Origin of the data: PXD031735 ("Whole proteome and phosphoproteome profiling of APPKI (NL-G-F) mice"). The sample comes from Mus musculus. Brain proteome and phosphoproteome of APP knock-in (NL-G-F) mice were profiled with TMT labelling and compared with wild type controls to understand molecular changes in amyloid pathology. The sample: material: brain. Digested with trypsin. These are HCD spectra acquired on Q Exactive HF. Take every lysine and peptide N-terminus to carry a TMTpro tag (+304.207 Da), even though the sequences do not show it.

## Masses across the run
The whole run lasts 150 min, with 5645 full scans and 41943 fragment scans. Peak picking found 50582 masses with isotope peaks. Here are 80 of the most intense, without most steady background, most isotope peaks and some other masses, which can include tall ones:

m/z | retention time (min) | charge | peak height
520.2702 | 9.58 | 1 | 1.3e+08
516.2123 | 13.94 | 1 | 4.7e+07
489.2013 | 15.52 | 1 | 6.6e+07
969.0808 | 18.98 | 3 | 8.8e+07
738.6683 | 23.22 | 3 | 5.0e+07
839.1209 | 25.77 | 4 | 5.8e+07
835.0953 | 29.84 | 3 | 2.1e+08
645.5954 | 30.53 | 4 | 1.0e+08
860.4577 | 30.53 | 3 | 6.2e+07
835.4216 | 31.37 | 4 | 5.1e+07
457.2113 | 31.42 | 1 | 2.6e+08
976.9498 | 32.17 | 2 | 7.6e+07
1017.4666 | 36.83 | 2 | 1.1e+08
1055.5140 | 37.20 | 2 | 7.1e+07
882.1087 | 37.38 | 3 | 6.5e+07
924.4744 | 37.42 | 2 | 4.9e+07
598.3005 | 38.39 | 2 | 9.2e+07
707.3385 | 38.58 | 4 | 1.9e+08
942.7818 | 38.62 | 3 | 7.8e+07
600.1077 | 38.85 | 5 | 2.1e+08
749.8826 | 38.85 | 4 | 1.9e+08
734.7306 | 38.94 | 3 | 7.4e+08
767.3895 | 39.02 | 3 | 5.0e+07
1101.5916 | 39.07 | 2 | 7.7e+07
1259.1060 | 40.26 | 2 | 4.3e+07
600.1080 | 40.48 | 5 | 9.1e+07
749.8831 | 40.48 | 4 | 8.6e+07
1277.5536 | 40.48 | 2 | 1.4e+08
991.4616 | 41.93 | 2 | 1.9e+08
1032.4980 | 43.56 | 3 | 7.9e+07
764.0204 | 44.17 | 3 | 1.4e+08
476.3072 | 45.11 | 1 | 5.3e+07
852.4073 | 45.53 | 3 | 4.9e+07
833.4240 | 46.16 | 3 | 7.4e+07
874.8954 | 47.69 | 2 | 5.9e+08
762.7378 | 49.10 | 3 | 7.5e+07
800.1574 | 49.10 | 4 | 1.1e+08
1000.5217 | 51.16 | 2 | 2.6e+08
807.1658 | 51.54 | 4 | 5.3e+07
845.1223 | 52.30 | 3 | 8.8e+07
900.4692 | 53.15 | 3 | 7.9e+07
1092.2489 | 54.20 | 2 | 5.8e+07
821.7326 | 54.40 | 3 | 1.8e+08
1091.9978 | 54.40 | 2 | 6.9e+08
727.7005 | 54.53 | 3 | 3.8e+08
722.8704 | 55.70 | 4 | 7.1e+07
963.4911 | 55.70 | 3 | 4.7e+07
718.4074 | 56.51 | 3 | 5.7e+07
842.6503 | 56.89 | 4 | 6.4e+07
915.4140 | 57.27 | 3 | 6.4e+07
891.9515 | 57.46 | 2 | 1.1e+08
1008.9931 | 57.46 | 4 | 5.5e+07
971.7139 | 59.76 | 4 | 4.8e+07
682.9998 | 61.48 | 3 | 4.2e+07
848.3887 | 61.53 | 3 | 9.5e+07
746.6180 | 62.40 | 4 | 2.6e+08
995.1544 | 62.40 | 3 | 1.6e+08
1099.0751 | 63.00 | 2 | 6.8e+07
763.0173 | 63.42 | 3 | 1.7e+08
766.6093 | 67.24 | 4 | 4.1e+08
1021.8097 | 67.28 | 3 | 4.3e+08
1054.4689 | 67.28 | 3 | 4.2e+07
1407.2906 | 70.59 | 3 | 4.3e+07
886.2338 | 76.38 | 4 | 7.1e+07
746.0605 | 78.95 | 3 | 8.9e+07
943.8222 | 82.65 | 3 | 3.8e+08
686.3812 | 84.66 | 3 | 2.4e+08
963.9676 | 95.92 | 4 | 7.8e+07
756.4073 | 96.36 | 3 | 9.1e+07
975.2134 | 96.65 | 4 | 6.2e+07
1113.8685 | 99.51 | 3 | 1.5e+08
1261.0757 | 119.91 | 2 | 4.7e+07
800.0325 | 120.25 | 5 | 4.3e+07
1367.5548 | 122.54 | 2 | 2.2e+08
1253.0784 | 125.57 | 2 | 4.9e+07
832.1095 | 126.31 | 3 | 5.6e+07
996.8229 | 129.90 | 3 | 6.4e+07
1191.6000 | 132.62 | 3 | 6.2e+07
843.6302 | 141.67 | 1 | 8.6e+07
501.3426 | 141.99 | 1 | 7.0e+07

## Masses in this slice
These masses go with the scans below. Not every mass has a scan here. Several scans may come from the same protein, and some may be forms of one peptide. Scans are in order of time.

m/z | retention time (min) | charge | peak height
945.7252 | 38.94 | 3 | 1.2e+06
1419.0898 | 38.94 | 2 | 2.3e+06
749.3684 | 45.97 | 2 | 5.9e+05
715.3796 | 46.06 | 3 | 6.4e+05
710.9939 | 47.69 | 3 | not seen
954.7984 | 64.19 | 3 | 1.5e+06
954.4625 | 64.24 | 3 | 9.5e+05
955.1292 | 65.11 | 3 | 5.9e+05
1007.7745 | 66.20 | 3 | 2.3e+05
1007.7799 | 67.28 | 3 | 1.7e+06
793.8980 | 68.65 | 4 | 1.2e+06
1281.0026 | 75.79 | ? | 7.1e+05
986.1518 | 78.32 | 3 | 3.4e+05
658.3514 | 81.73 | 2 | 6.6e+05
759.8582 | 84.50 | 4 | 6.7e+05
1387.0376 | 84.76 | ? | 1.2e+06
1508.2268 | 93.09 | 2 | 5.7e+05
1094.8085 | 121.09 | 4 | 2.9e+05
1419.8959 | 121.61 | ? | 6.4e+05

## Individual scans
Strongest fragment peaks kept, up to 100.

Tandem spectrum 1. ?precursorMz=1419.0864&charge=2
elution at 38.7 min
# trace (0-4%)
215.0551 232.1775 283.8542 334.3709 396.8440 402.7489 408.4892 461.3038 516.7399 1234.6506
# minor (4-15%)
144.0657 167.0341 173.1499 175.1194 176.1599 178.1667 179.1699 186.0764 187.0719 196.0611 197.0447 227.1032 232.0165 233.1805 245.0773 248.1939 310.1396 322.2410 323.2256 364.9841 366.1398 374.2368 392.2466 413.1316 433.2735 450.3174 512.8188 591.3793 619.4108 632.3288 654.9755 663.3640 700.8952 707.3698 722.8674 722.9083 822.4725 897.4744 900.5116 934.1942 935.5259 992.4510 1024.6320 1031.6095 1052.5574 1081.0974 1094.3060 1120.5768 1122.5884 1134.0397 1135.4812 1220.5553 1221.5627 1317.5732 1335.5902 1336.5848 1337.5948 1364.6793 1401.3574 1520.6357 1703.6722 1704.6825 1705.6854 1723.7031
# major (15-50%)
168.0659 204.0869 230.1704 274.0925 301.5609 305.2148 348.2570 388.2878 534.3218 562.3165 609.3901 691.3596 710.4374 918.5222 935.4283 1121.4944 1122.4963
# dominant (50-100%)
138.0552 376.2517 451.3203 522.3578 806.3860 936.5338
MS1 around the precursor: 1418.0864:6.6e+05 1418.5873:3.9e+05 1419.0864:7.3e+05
Call: AGEEDEGEVDS[+79.9663]DS[+79.9663]DPETSAK via the M+2 peak
Certainty: 99%
Matched peaks: y1 (451.3203); y2 (522.3578); y3 (609.3901); y4 (710.4374); y6 (936.5338); b1 (376.2517); b2 (433.2735); b3 (562.3165); b4 (691.3596); b5 (806.3860); b6 (935.4283); b7 (992.4510); b8 (1121.4944); b9 (1220.5553); b10 (1335.5902); y3-H2O (591.3793); y6-H2O (918.5222); y8-H3PO4 (1120.5768); b10-H2O (1317.5732); a1 (348.2570); a3 (534.3218); a4 (663.3640); internal GE (187.0719); internal PE (227.1032); internal ED (245.0773); intact tag (305.2148); b8 13C (1122.4963); b9 13C (1221.5627); b10 13C (1336.5848); b10 13C2 (1337.5948)

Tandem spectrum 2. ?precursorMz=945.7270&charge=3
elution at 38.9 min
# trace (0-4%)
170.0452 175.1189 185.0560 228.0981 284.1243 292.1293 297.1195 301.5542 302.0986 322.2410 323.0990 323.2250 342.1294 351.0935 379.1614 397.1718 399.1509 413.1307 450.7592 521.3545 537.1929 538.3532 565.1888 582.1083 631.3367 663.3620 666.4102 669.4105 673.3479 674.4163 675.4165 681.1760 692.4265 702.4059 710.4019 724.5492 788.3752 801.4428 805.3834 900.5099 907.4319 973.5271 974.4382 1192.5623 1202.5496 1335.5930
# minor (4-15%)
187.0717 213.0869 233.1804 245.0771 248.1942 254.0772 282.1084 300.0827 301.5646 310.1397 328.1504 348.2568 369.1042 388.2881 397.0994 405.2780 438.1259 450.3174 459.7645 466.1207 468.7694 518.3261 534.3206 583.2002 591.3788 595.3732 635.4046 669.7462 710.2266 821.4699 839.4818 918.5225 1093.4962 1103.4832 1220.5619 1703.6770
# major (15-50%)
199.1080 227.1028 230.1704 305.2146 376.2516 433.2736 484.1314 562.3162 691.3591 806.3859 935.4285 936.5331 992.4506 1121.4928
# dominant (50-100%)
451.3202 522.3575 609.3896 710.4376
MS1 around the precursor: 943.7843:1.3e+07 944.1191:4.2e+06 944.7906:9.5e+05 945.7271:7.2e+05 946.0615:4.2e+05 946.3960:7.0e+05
Call: AGEEDEGEVDS[+79.9663]DS[+79.9663]DPETSAK
Certainty: 99%
Matched peaks: y1 (451.3202); y2 (522.3575); y3 (609.3896); y4 (710.4376); y5 (839.4818); y6 (936.5331); y6++ (468.7694); b1 (376.2516); b2 (433.2736); b3 (562.3162); b4 (691.3591); b5 (806.3859); b6 (935.4285); b7 (992.4506); b8 (1121.4928); b9 (1220.5619); b10 (1335.5930); y3-H2O (591.3788); y4-H2O (692.4265); y5-H2O (821.4699); y6-H2O (918.5225); y6-H2O++ (459.7645); b4-H2O (673.3479); b5-H2O (788.3752); b7-H2O (974.4382); b8-H2O (1103.4832); b9-H2O (1202.5496); a1 (348.2568); a2 (405.2780); a3 (534.3206); a4 (663.3620); a6 (907.4319); a8 (1093.4962); a9 (1192.5623); internal GE (187.0717); internal PE-CO (199.1080); internal DP (213.0869); internal PE (227.1028); internal ED (245.0771); internal DEG (302.0986); internal PET-H2O (310.1397); internal PET (328.1504); internal DPE (342.1294); intact tag (305.2146)

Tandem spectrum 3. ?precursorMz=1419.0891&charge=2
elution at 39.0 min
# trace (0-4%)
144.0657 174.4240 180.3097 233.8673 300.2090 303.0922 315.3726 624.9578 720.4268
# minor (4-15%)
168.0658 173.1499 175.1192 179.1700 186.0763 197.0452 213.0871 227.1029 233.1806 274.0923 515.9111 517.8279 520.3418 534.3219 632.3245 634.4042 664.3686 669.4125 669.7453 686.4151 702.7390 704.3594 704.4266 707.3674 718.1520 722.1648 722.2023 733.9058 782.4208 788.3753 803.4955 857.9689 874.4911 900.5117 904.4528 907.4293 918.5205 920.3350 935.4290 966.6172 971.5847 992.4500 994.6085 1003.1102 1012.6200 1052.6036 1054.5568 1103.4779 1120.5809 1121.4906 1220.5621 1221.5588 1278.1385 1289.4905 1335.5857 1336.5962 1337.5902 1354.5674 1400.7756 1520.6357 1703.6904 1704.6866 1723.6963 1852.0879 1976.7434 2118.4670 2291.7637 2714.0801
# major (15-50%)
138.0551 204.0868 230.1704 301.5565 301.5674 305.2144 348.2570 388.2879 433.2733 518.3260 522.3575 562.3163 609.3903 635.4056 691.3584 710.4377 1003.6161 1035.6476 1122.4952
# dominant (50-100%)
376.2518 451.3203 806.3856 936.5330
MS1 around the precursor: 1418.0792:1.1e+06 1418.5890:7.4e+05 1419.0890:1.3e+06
Call: AGEEDEGEVDS[+79.9663]DS[+79.9663]DPETSAK via the M+2 peak
Certainty: 99%
Matched peaks: y1 (451.3203); y2 (522.3575); y3 (609.3903); y4 (710.4377); y6 (936.5330); b1 (376.2518); b2 (433.2733); b3 (562.3163); b4 (691.3584); b5 (806.3856); b6 (935.4290); b7 (992.4500); b8 (1121.4906); b9 (1220.5621); b10 (1335.5857); y6-H2O (918.5205); y8-H3PO4 (1120.5809); b5-H2O (788.3753); b8-H2O (1103.4779); a1 (348.2570); a3 (534.3219); a6 (907.4293); internal DP (213.0871); internal PE (227.1029); intact tag (305.2144); b8 13C (1122.4952); b9 13C (1221.5588); b10 13C (1336.5962); b10 13C2 (1337.5902)

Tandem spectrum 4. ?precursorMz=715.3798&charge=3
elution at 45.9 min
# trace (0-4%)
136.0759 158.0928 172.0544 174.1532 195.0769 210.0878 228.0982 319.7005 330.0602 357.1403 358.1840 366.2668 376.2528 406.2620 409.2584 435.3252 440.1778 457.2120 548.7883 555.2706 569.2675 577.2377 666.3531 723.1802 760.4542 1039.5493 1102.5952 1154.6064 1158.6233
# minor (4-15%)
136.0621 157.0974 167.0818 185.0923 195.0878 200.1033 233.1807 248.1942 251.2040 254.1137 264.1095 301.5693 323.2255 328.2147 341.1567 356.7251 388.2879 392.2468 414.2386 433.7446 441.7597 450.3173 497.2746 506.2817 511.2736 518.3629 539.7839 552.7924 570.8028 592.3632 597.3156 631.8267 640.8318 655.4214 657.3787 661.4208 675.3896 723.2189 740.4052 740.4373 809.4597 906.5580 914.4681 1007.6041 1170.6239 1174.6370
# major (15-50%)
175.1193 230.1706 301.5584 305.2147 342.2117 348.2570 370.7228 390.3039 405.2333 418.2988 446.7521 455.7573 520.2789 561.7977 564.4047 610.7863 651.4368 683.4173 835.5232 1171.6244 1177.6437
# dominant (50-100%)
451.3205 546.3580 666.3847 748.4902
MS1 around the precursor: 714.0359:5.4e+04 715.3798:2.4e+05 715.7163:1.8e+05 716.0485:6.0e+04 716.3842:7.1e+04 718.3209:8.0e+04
Call: LQHGS[+79.9663]TETASPSIK
Certainty: 75%
Other contenders: LQHGST[+79.9663]ETASPSIK, probability 25%
The site of the modification is ambiguous.
Matched peaks (first sequence): y1 (451.3205); y2 (564.4047); y3 (651.4368); y4 (748.4902); y5 (835.5232); y6 (906.5580); y7 (1007.6041); b1 (418.2988); b2 (546.3580); b3 (683.4173); b3++ (342.2117); b4 (740.4373); b4++ (370.7228); b7++ (569.2675); y5-H2O++ (409.2584); b3-NH3 (666.3847); b5-H3PO4 (809.4597); b5-H3PO4++ (405.2333); b6-H3PO4++ (455.7573); b7-H3PO4 (1039.5493); b7-H3PO4++ (520.2789); b8-H3PO4++ (570.8028); b8-H2O++ (610.7863); a1 (390.3039); a2 (518.3629); a3 (655.4214); internal SP-CO (157.0974); internal SP-H2O (167.0818); internal SP (185.0923); internal HG (195.0878); intact tag (305.2147)

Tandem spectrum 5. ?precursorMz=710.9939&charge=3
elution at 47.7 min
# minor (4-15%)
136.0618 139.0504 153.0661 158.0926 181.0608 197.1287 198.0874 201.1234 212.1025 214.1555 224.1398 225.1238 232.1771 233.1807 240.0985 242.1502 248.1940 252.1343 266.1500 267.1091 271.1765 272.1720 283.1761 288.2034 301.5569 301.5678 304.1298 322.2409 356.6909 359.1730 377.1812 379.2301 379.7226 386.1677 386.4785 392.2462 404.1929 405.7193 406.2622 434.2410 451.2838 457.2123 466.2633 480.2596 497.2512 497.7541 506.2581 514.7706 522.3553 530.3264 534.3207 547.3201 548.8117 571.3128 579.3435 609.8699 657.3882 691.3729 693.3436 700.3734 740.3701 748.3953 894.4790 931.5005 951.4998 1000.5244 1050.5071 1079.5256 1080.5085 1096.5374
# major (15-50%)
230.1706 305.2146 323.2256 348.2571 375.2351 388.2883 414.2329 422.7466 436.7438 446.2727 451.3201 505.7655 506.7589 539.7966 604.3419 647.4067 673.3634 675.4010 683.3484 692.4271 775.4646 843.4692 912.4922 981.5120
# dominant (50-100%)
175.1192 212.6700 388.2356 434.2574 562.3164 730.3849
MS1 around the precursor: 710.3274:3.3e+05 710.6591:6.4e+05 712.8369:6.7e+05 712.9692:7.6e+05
Call: EQLM[+15.9949]NSS[+79.9663]LGS[+79.9663]GTASLR
Certainty: 45%
Other contenders: EQLM[+15.9949]NS[+79.9663]SLGS[+79.9663]GTASLR, probability 40%; EQLM[+15.9949]NS[+79.9663]S[+79.9663]LGSGTASLR, probability 5%
The site of the modification is ambiguous.
Matched peaks (first sequence): y1 (175.1192); y2 (288.2034); y3 (375.2351); y4 (446.2727); y5 (547.3201); y6 (604.3419); b1 (434.2574); b2 (562.3164); b3 (675.4010); y1-NH3 (158.0926); y2-NH3 (271.1765); y7-H3PO4 (673.3634); y8-H3PO4 (730.3849); y9-H3PO4 (843.4692); b3-H2O (657.3882); a1 (406.2622); a2 (534.3207); a3 (647.4067); intact tag (305.2146)

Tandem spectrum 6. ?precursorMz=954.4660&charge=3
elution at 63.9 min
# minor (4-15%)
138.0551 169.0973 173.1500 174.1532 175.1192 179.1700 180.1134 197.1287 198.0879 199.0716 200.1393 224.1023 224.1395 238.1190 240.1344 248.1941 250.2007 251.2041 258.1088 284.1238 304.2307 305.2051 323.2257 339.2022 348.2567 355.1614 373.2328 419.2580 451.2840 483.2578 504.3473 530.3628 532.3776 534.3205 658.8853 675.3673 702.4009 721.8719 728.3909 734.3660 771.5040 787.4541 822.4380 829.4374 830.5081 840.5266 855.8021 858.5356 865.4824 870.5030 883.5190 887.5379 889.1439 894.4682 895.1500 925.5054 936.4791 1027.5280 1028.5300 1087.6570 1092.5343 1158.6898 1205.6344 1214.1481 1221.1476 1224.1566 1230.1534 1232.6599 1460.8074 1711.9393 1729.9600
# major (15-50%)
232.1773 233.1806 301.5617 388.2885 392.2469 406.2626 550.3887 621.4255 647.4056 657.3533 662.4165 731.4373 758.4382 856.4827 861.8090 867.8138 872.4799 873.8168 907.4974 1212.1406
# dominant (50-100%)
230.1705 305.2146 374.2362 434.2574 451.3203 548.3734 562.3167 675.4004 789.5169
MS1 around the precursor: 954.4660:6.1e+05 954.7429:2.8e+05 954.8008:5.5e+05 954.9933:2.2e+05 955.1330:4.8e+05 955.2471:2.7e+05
Call: EQLM[+15.9949]NS[+79.9663]SLGSGTASLRS[+79.9663]NPK
Certainty: 50%
Other contenders: EQLM[+15.9949]NSS[+79.9663]LGSGTASLRS[+79.9663]NPK, probability 45%
The site of the modification is ambiguous.
Matched peaks (first sequence): y1 (451.3203); y2 (548.3734); y3 (662.4165); b1 (434.2574); b2 (562.3167); b3 (675.4004); b4 (822.4380); b5 (936.4791); y2-H2O (530.3628); y4-H3PO4 (731.4373); y5-H3PO4 (887.5379); y7-H3PO4 (1087.6570); y8-H3PO4 (1158.6898); y10-H3PO4++ (658.8853); y11-H3PO4++ (702.4009); y12-H3PO4 (1460.8074); y13-H3PO4++ (787.4541); b4-CH4SO (758.4382); b5-CH4SO (872.4799); b7-H3PO4 (1092.5343); a1 (406.2626); a2 (534.3205); a3 (647.4056); intact tag (305.2146)

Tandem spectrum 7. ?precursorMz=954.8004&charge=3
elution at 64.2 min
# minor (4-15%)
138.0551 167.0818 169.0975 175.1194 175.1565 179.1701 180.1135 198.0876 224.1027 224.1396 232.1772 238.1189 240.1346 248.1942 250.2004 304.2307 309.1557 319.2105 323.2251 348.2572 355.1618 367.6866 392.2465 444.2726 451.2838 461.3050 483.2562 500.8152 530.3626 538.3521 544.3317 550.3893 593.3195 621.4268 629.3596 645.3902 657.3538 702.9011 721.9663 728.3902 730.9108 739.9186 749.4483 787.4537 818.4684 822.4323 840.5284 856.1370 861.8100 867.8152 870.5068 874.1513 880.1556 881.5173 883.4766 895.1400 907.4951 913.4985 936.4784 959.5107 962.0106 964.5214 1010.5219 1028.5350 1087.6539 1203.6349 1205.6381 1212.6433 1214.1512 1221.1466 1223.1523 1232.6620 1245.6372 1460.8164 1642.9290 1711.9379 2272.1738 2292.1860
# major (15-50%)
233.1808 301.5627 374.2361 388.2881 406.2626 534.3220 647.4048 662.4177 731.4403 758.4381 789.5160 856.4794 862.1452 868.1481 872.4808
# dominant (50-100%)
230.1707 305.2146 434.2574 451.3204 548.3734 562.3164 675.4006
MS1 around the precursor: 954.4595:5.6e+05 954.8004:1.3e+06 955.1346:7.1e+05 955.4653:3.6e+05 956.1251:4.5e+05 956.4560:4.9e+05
Call: EQLM[+15.9949]NS[+79.9663]SLGSGTASLRS[+79.9663]NPK via the M+1 peak
Certainty: 50%
Other contenders: EQLM[+15.9949]NSS[+79.9663]LGSGTASLRS[+79.9663]NPK via the M+1 peak, probability 40%
The site of the modification is ambiguous.
Matched peaks (first sequence): y1 (451.3204); y2 (548.3734); y3 (662.4177); y7++ (593.3195); b1 (434.2574); b2 (562.3164); b3 (675.4006); b4 (822.4323); b5 (936.4784); y2-H2O (530.3626); y3-NH3 (645.3902); y4-H3PO4 (731.4403); y5-H3PO4++ (444.2726); y6-H3PO4++ (500.8152); y7-H3PO4 (1087.6539); y7-H3PO4++ (544.3317); y12-H3PO4 (1460.8164); y12-H3PO4++ (730.9108); y13-H3PO4++ (787.4537); b4-CH4SO (758.4381); b5-CH4SO (872.4808); a1 (406.2626); a2 (534.3220); a3 (647.4048); intact tag (305.2146)

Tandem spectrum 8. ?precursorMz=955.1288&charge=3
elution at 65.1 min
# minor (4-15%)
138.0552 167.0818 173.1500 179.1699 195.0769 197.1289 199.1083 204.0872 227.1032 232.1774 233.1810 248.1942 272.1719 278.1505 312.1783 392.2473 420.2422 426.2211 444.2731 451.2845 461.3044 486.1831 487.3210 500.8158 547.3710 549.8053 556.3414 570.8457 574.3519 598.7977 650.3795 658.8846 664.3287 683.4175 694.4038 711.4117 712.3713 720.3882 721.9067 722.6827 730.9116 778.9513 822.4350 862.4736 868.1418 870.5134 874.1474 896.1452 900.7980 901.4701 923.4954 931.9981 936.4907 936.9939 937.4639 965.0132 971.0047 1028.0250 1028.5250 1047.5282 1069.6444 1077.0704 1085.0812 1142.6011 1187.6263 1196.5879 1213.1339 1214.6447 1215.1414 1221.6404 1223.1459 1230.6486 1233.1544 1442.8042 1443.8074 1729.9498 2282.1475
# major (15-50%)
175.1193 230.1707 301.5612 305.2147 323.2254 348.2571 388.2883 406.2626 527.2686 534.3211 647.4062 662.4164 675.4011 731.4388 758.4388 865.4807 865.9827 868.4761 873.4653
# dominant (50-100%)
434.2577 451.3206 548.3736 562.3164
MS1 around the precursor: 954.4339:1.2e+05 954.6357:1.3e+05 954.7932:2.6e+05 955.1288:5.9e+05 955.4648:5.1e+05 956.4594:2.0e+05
Call: EQLM[+15.9949]NS[+79.9663]SLGSGTASLRS[+79.9663]NPK via the M+2 peak
Certainty: 50%
Other contenders: EQLM[+15.9949]NSS[+79.9663]LGSGTASLRS[+79.9663]NPK via the M+2 peak, probability 35%
The site of the modification is ambiguous.
Matched peaks (first sequence): y1 (451.3206); y2 (548.3736); y3 (662.4164); y6++ (549.8053); b1 (434.2577); b2 (562.3164); b3 (675.4011); b4 (822.4350); y4-H3PO4 (731.4388); y5-H3PO4++ (444.2731); y6-H3PO4++ (500.8158); y10-H3PO4++ (658.8846); y12-H3PO4++ (730.9116); b4-CH4SO (758.4388); a1 (406.2626); a2 (534.3211); a3 (647.4062); intact tag (305.2147)

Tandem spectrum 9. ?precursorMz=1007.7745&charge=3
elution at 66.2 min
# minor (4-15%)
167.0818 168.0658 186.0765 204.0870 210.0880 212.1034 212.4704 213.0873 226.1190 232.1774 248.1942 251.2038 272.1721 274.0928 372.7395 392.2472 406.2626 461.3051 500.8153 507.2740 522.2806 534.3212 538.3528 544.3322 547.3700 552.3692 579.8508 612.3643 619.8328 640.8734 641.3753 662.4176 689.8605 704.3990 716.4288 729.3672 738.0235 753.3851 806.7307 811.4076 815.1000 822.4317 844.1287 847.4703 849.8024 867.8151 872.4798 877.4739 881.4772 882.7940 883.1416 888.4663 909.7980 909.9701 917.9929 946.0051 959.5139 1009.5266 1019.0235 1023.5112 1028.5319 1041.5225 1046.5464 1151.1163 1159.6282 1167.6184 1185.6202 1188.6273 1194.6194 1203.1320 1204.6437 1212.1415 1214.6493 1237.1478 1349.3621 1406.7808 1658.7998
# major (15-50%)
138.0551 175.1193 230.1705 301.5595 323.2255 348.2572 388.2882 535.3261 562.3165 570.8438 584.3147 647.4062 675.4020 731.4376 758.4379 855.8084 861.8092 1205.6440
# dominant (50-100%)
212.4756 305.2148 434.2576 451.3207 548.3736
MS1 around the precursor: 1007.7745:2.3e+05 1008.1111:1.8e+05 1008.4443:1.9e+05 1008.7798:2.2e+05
Call: EQLM[+15.9949]NSS[+79.9663]LGS[+79.9663]GTAS[+79.9663]LRS[+79.9663]NPK
Certainty: 40%
Other contenders: EQLM[+15.9949]NSS[+79.9663]LGSGT[+79.9663]AS[+79.9663]LRS[+79.9663]NPK, probability 25%; EQLM[+15.9949]NSSLGS[+79.9663]GT[+79.9663]AS[+79.9663]LRS[+79.9663]NPK, probability 10%; EQLM[+15.9949]NS[+79.9663]S[+79.9663]LGSGTAS[+79.9663]LRS[+79.9663]NPK, probability 10%
The site of the modification is ambiguous.
Matched peaks (first sequence): y1 (451.3207); y2 (548.3736); y3 (662.4176); b1 (434.2576); b2 (562.3165); b3 (675.4020); b4 (822.4317); b6 (1023.5112); y4-H3PO4 (731.4376); y4-H2O (811.4076); y6-H3PO4++ (500.8153); y7-H3PO4 (1167.6184); y7-H3PO4++ (584.3147); y8-H3PO4++ (619.8328); b4-CH4SO (758.4379); b5-CH4SO (872.4798); b6-CH4SO (959.5139); a1 (406.2626); a2 (534.3212); a3 (647.4062); intact tag (305.2148)

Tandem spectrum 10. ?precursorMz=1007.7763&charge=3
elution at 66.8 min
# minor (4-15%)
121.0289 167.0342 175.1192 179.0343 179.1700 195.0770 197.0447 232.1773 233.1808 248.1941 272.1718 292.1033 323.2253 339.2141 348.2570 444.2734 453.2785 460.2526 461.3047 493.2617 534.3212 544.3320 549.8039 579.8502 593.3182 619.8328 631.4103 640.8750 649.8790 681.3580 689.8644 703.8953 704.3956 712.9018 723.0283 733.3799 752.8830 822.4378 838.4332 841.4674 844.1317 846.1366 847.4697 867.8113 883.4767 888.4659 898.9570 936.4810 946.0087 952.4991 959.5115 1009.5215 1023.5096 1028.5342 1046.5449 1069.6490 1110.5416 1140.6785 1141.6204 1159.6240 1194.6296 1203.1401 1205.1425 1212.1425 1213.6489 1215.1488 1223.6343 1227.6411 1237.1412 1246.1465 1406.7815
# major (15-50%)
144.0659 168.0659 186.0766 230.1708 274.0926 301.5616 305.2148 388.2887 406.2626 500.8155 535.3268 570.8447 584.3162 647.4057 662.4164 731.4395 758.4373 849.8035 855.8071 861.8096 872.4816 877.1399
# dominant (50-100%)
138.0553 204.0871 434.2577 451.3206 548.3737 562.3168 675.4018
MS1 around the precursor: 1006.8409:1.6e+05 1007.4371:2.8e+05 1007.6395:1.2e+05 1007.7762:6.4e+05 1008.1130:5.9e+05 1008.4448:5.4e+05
Call: EQLM[+15.9949]NSSLGS[+79.9663]GT[+79.9663]AS[+79.9663]LRS[+79.9663]NPK
Certainty: 70%
Other contenders: EQLM[+15.9949]NSS[+79.9663]LGS[+79.9663]GT[+79.9663]ASLRS[+79.9663]NPK, probability 10%; EQLM[+15.9949]NSS[+79.9663]LGS[+79.9663]GTAS[+79.9663]LRS[+79.9663]NPK, probability 5%; EQLM[+15.9949]NSS[+79.9663]LGSGT[+79.9663]AS[+79.9663]LRS[+79.9663]NPK, probability 5%
The site of the modification is ambiguous.
Matched peaks (first sequence): y1 (451.3206); y2 (548.3737); y3 (662.4164); y5++ (493.2617); y6++ (549.8039); b1 (434.2577); b2 (562.3168); b3 (675.4018); b4 (822.4378); b5 (936.4810); b6 (1023.5096); b7 (1110.5416); b8 (1223.6343); y4-H3PO4 (731.4395); y5-H3PO4++ (444.2734); y6-H3PO4++ (500.8155); y7-H3PO4++ (584.3162); y8-H3PO4++ (619.8328); b4-CH4SO (758.4373); b5-CH4SO (872.4816); b6-CH4SO (959.5115); b7-CH4SO (1046.5449); b8-CH4SO (1159.6240); a1 (406.2626); a2 (534.3212); a3 (647.4057); intact tag (305.2148)

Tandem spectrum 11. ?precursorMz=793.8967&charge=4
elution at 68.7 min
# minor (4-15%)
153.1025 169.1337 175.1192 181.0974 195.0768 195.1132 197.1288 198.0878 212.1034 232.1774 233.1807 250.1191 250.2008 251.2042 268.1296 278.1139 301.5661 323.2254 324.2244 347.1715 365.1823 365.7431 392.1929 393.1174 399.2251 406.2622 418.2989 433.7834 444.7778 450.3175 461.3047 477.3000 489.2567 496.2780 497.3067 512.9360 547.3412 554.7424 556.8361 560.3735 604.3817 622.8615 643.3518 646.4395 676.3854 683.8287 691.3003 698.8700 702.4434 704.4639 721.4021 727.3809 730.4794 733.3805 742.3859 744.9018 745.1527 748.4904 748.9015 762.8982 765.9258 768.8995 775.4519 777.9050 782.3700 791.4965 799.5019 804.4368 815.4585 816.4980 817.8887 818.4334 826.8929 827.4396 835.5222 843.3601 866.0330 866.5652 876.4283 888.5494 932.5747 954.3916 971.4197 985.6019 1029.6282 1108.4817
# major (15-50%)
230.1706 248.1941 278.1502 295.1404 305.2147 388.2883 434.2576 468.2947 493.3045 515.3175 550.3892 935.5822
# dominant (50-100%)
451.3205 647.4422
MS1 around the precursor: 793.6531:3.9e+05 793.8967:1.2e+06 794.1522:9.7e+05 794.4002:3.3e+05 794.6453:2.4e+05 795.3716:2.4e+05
Call: LEEVKPVVEVHHQSEQES[+79.9663]S[+79.9663]GR via the M+1 peak
Certainty: 15%
Other contenders: LEEVKPVVEVHHQS[+79.9663]EQES[+79.9663]SGR via the M+1 peak, probability 10%; LEEVKPVVEVHHQS[+79.9663]EQESS[+79.9663]GR via the M+1 peak, probability 5%
The site of the modification is ambiguous.
Matched peaks (first sequence): y1 (175.1192); b1 (418.2989); b2 (547.3412); b3 (676.3854); b4 (775.4519); b5++ (604.3817); b7++ (702.4434); b9++ (816.4980); b10++ (866.0330); intact tag (305.2147)

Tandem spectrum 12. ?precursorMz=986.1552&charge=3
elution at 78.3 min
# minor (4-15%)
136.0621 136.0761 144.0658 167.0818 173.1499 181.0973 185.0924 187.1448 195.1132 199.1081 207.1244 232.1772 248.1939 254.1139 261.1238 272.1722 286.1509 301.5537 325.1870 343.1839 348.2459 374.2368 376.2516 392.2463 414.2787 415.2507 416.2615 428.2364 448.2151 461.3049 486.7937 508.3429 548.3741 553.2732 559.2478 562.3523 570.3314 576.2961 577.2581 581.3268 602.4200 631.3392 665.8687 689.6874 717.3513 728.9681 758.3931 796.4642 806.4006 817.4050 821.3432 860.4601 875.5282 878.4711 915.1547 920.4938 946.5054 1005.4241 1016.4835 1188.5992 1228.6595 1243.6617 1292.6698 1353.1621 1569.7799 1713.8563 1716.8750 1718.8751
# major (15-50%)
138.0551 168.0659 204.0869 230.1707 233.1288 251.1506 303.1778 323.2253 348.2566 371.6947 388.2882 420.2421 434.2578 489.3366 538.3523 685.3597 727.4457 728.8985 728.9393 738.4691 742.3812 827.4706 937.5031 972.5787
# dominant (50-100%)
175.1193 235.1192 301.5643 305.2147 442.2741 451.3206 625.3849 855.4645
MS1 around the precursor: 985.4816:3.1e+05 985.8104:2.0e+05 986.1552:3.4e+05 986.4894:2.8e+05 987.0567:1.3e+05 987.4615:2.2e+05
Call: HQDGLPYIDDS[+79.9663]PSSSPHLSSK via the M+1 peak
Certainty: 45%
Other contenders: HQDGLPY[+79.9663]IDDSPSSSPHLSSK via the M+1 peak, probability 35%; HQDGLPYIDDSPSSS[+79.9663]PHLSSK via the M+1 peak, probability 15%
The site of the modification is ambiguous.
Matched peaks (first sequence): y1 (451.3206); y2 (538.3523); y3 (625.3849); y4 (738.4691); y5 (875.5282); y6 (972.5787); y6++ (486.7937); y10++ (665.8687); b1 (442.2741); b2 (570.3314); b3 (685.3597); b3++ (343.1839); b4 (742.3812); b4++ (371.6947); b5 (855.4645); b5++ (428.2364); b8 (1228.6595); a1 (414.2787); a5 (827.4706); Imm-Y (136.0761); intact tag (305.2147)

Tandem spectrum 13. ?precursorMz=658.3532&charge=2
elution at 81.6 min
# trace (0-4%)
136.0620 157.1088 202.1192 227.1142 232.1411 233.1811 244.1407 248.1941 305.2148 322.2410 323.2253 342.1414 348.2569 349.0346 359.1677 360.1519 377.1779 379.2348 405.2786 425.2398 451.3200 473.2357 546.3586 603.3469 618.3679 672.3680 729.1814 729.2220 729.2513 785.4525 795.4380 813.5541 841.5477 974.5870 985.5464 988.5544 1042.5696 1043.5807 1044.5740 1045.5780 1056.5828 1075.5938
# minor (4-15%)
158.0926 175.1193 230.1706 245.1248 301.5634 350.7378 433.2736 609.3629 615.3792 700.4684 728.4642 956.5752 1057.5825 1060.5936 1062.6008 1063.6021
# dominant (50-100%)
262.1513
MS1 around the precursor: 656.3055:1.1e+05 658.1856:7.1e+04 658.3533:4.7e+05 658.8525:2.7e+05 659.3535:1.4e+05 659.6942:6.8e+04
Call: QLS[+79.9663]LLDSR
Certainty: 99%
Matched peaks: y1 (175.1193); y2 (262.1513); y3 (377.1779); y5 (603.3469); b1 (433.2736); b2 (546.3586); y1-H2O (157.1088); y1-NH3 (158.0926); y2-H2O (244.1407); y2-NH3 (245.1248); y3-H2O (359.1677); y3-NH3 (360.1519); y4-NH3 (473.2357); y6-H3PO4 (672.3680); y7-H3PO4 (785.4525); b3-H3PO4 (615.3792); b4-H3PO4 (728.4642); b5-H3PO4 (841.5477); b6-H3PO4 (956.5752); a1 (405.2786); precursor-H3PO4++ (609.3629); intact tag (305.2148)

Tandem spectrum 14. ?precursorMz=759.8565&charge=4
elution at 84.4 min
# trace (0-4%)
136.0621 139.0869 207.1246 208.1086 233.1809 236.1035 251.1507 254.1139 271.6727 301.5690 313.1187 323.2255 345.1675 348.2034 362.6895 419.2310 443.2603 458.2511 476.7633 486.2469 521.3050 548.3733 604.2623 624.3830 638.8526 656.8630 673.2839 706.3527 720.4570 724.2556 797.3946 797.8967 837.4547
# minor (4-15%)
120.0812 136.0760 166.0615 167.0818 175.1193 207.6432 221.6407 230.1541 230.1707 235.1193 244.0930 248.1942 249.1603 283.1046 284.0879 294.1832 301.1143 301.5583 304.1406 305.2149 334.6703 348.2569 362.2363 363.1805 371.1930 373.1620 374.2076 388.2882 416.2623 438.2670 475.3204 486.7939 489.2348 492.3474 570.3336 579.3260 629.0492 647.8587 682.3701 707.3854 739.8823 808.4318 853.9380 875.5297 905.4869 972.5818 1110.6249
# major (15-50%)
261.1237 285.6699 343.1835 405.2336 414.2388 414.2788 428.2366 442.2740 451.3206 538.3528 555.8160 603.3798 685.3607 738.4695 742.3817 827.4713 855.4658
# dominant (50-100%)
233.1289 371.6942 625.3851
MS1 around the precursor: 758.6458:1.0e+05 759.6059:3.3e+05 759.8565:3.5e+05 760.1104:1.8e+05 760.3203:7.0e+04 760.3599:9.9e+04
Call: HQDGLPYIDDS[+79.9663]PSSS[+79.9663]PHLSSK via the M+1 peak
Certainty: 60%
Other contenders: HQDGLPY[+79.9663]IDDSPSSS[+79.9663]PHLSSK via the M+1 peak, probability 25%
The site of the modification is ambiguous.
Matched peaks (first sequence): y1 (451.3206); y2 (538.3528); y3 (625.3851); y4 (738.4695); y5 (875.5297); y5++ (438.2670); y6 (972.5818); y6++ (486.7939); b1 (442.2740); b1++ (221.6407); b2 (570.3336); b2++ (285.6699); b3 (685.3607); b3++ (343.1835); b4 (742.3817); b4++ (371.6942); b5 (855.4658); b5++ (428.2366); b6++ (476.7633); y4-H2O (720.4570); y7-H3PO4++ (521.3050); y10-H3PO4++ (656.8630); b3-NH3++ (334.6703); b4-H2O++ (362.6895); b4-NH3++ (363.1805); b5-H2O (837.4547); b5-H2O++ (419.2310); a1 (414.2788); a5 (827.4713); internal PH-CO (207.1246); internal PY-CO (233.1289); internal PH (235.1193); internal QD (244.0930); internal HL (251.1507); internal PY (261.1237); internal QDG (301.1143); internal PHL (348.2034); internal LPY (374.2076); internal PYID (489.2348); internal PYIDD (604.2623); Imm-Y (136.0760); intact tag (305.2149)

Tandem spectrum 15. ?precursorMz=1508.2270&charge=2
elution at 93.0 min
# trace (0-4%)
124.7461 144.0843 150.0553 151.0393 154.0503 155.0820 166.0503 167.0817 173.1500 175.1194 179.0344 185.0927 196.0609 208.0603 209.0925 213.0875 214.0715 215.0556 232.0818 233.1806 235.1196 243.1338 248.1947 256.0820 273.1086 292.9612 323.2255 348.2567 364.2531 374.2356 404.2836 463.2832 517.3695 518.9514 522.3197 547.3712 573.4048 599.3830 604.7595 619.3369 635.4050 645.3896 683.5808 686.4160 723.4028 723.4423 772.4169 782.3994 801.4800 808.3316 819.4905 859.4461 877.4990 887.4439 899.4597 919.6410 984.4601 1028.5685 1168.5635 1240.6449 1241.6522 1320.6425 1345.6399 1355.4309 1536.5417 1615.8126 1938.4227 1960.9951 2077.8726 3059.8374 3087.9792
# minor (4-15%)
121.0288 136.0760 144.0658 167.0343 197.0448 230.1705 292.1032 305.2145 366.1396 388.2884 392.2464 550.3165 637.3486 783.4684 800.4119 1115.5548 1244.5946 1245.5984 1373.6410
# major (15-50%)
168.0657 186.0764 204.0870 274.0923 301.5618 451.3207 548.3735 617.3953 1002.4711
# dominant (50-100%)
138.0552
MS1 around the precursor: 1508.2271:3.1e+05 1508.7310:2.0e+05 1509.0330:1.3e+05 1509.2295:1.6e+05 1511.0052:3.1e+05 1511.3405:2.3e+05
Call: SASSYSDIEEIATPDSSAPSS[+79.9663]PK via the M+1 peak
Certainty: 40%
Other contenders: SASSYSDIEEIAT[+79.9663]PDSSAPSSPK via the M+1 peak, probability 20%; SASSYSDIEEIATPDSSAPS[+79.9663]SPK via the M+1 peak, probability 15%; SASSYSDIEEIATPDSS[+79.9663]APSSPK via the M+1 peak, probability 15%
The site of the modification is ambiguous.
Matched peaks (first sequence): y1 (451.3207); y2 (548.3735); y5 (899.4597); b1 (392.2464); b2 (463.2832); b3 (550.3165); b4 (637.3486); b5 (800.4119); b6 (887.4439); b7 (1002.4711); b8 (1115.5548); b9 (1244.5946); b10 (1373.6410); y3-H3PO4 (617.3953); y5-H3PO4 (801.4800); y13-H3PO4++ (772.4169); b4-H2O (619.3369); b5-H2O (782.3994); b7-H2O (984.4601); a1 (364.2531); a3 (522.3197); a6 (859.4461); a10 (1345.6399); Imm-Y (136.0760); intact tag (305.2145); b9 13C (1245.5984)

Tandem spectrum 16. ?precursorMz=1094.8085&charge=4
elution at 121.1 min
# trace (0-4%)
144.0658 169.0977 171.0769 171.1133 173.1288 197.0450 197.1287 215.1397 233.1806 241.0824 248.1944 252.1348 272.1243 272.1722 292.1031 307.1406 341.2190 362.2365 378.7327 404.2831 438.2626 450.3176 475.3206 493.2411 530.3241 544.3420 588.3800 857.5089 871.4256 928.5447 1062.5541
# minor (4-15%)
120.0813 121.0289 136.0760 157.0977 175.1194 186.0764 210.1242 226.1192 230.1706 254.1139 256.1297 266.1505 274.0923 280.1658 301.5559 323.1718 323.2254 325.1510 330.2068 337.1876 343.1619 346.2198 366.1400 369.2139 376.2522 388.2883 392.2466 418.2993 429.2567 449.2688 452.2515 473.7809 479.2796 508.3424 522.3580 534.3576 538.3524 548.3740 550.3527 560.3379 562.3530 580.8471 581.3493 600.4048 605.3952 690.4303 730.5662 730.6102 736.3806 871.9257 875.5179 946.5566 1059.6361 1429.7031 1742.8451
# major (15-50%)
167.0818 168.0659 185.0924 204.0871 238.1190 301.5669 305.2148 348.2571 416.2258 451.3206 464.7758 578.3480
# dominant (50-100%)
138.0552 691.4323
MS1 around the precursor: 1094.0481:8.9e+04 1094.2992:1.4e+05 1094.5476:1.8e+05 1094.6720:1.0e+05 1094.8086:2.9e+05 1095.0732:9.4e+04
Call: unidentified

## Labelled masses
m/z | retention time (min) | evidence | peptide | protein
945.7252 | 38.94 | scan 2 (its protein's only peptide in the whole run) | AGEEDEGEVDS[+79.9663]DS[+79.9663]DPETSAK | Nbas (rests on one peptide)
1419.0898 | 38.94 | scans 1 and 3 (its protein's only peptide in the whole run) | AGEEDEGEVDS[+79.9663]DS[+79.9663]DPETSAK via the M+2 peak | Nbas (rests on one peptide)
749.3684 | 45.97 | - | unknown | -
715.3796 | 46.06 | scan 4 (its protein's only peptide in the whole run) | LQHGS[+79.9663]TETASPSIK (site uncertain) | Nav1 (rests on one peptide)
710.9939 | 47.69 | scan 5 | EQLM[+15.9949]NSS[+79.9663]LGS[+79.9663]GTASLR (site uncertain) | Dlg4
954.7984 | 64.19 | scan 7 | EQLM[+15.9949]NS[+79.9663]SLGSGTASLRS[+79.9663]NPK via the M+1 peak (site uncertain) | Dlg4
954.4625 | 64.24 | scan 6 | EQLM[+15.9949]NS[+79.9663]SLGSGTASLRS[+79.9663]NPK (site uncertain) | Dlg4
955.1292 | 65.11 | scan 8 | EQLM[+15.9949]NS[+79.9663]SLGSGTASLRS[+79.9663]NPK via the M+2 peak (site uncertain) | Dlg4
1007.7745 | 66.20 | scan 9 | EQLM[+15.9949]NSS[+79.9663]LGS[+79.9663]GTAS[+79.9663]LRS[+79.9663]NPK (site uncertain) | Dlg4
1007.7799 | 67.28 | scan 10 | EQLM[+15.9949]NSSLGS[+79.9663]GT[+79.9663]AS[+79.9663]LRS[+79.9663]NPK (site uncertain) | Dlg4
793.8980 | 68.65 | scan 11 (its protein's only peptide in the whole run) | LEEVKPVVEVHHQSEQES[+79.9663]S[+79.9663]GR via the M+1 peak (only a guess) | Dst, if the peptide is right (rests on one peptide)
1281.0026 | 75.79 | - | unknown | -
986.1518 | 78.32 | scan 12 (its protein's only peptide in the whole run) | HQDGLPYIDDS[+79.9663]PSSSPHLSSK via the M+1 peak (site uncertain) | Bcr (rests on one peptide)
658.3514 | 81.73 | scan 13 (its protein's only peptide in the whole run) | QLS[+79.9663]LLDSR | Dst (rests on one peptide)
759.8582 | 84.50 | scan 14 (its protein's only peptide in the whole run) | HQDGLPYIDDS[+79.9663]PSSS[+79.9663]PHLSSK via the M+1 peak (site uncertain) | Bcr (rests on one peptide)
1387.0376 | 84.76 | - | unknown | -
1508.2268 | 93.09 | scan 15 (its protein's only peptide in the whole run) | SASSYSDIEEIATPDSSAPSS[+79.9663]PK via the M+1 peak (site uncertain) | Nav1 (rests on one peptide)
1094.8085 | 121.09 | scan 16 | unknown | -
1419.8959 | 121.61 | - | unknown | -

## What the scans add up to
- Scans 4 and 15: 2 peptides of Neuron navigator 1 (Nav1, Q8CH77). These scans cover residues 1231-1267 of its 1875 residues.
- Scans 5, 6, 7, 8, 9 and 10: 2 peptides of Disks large homolog 4 (Dlg4, Q62108). These scans cover residues 409-428 of its 724 residues.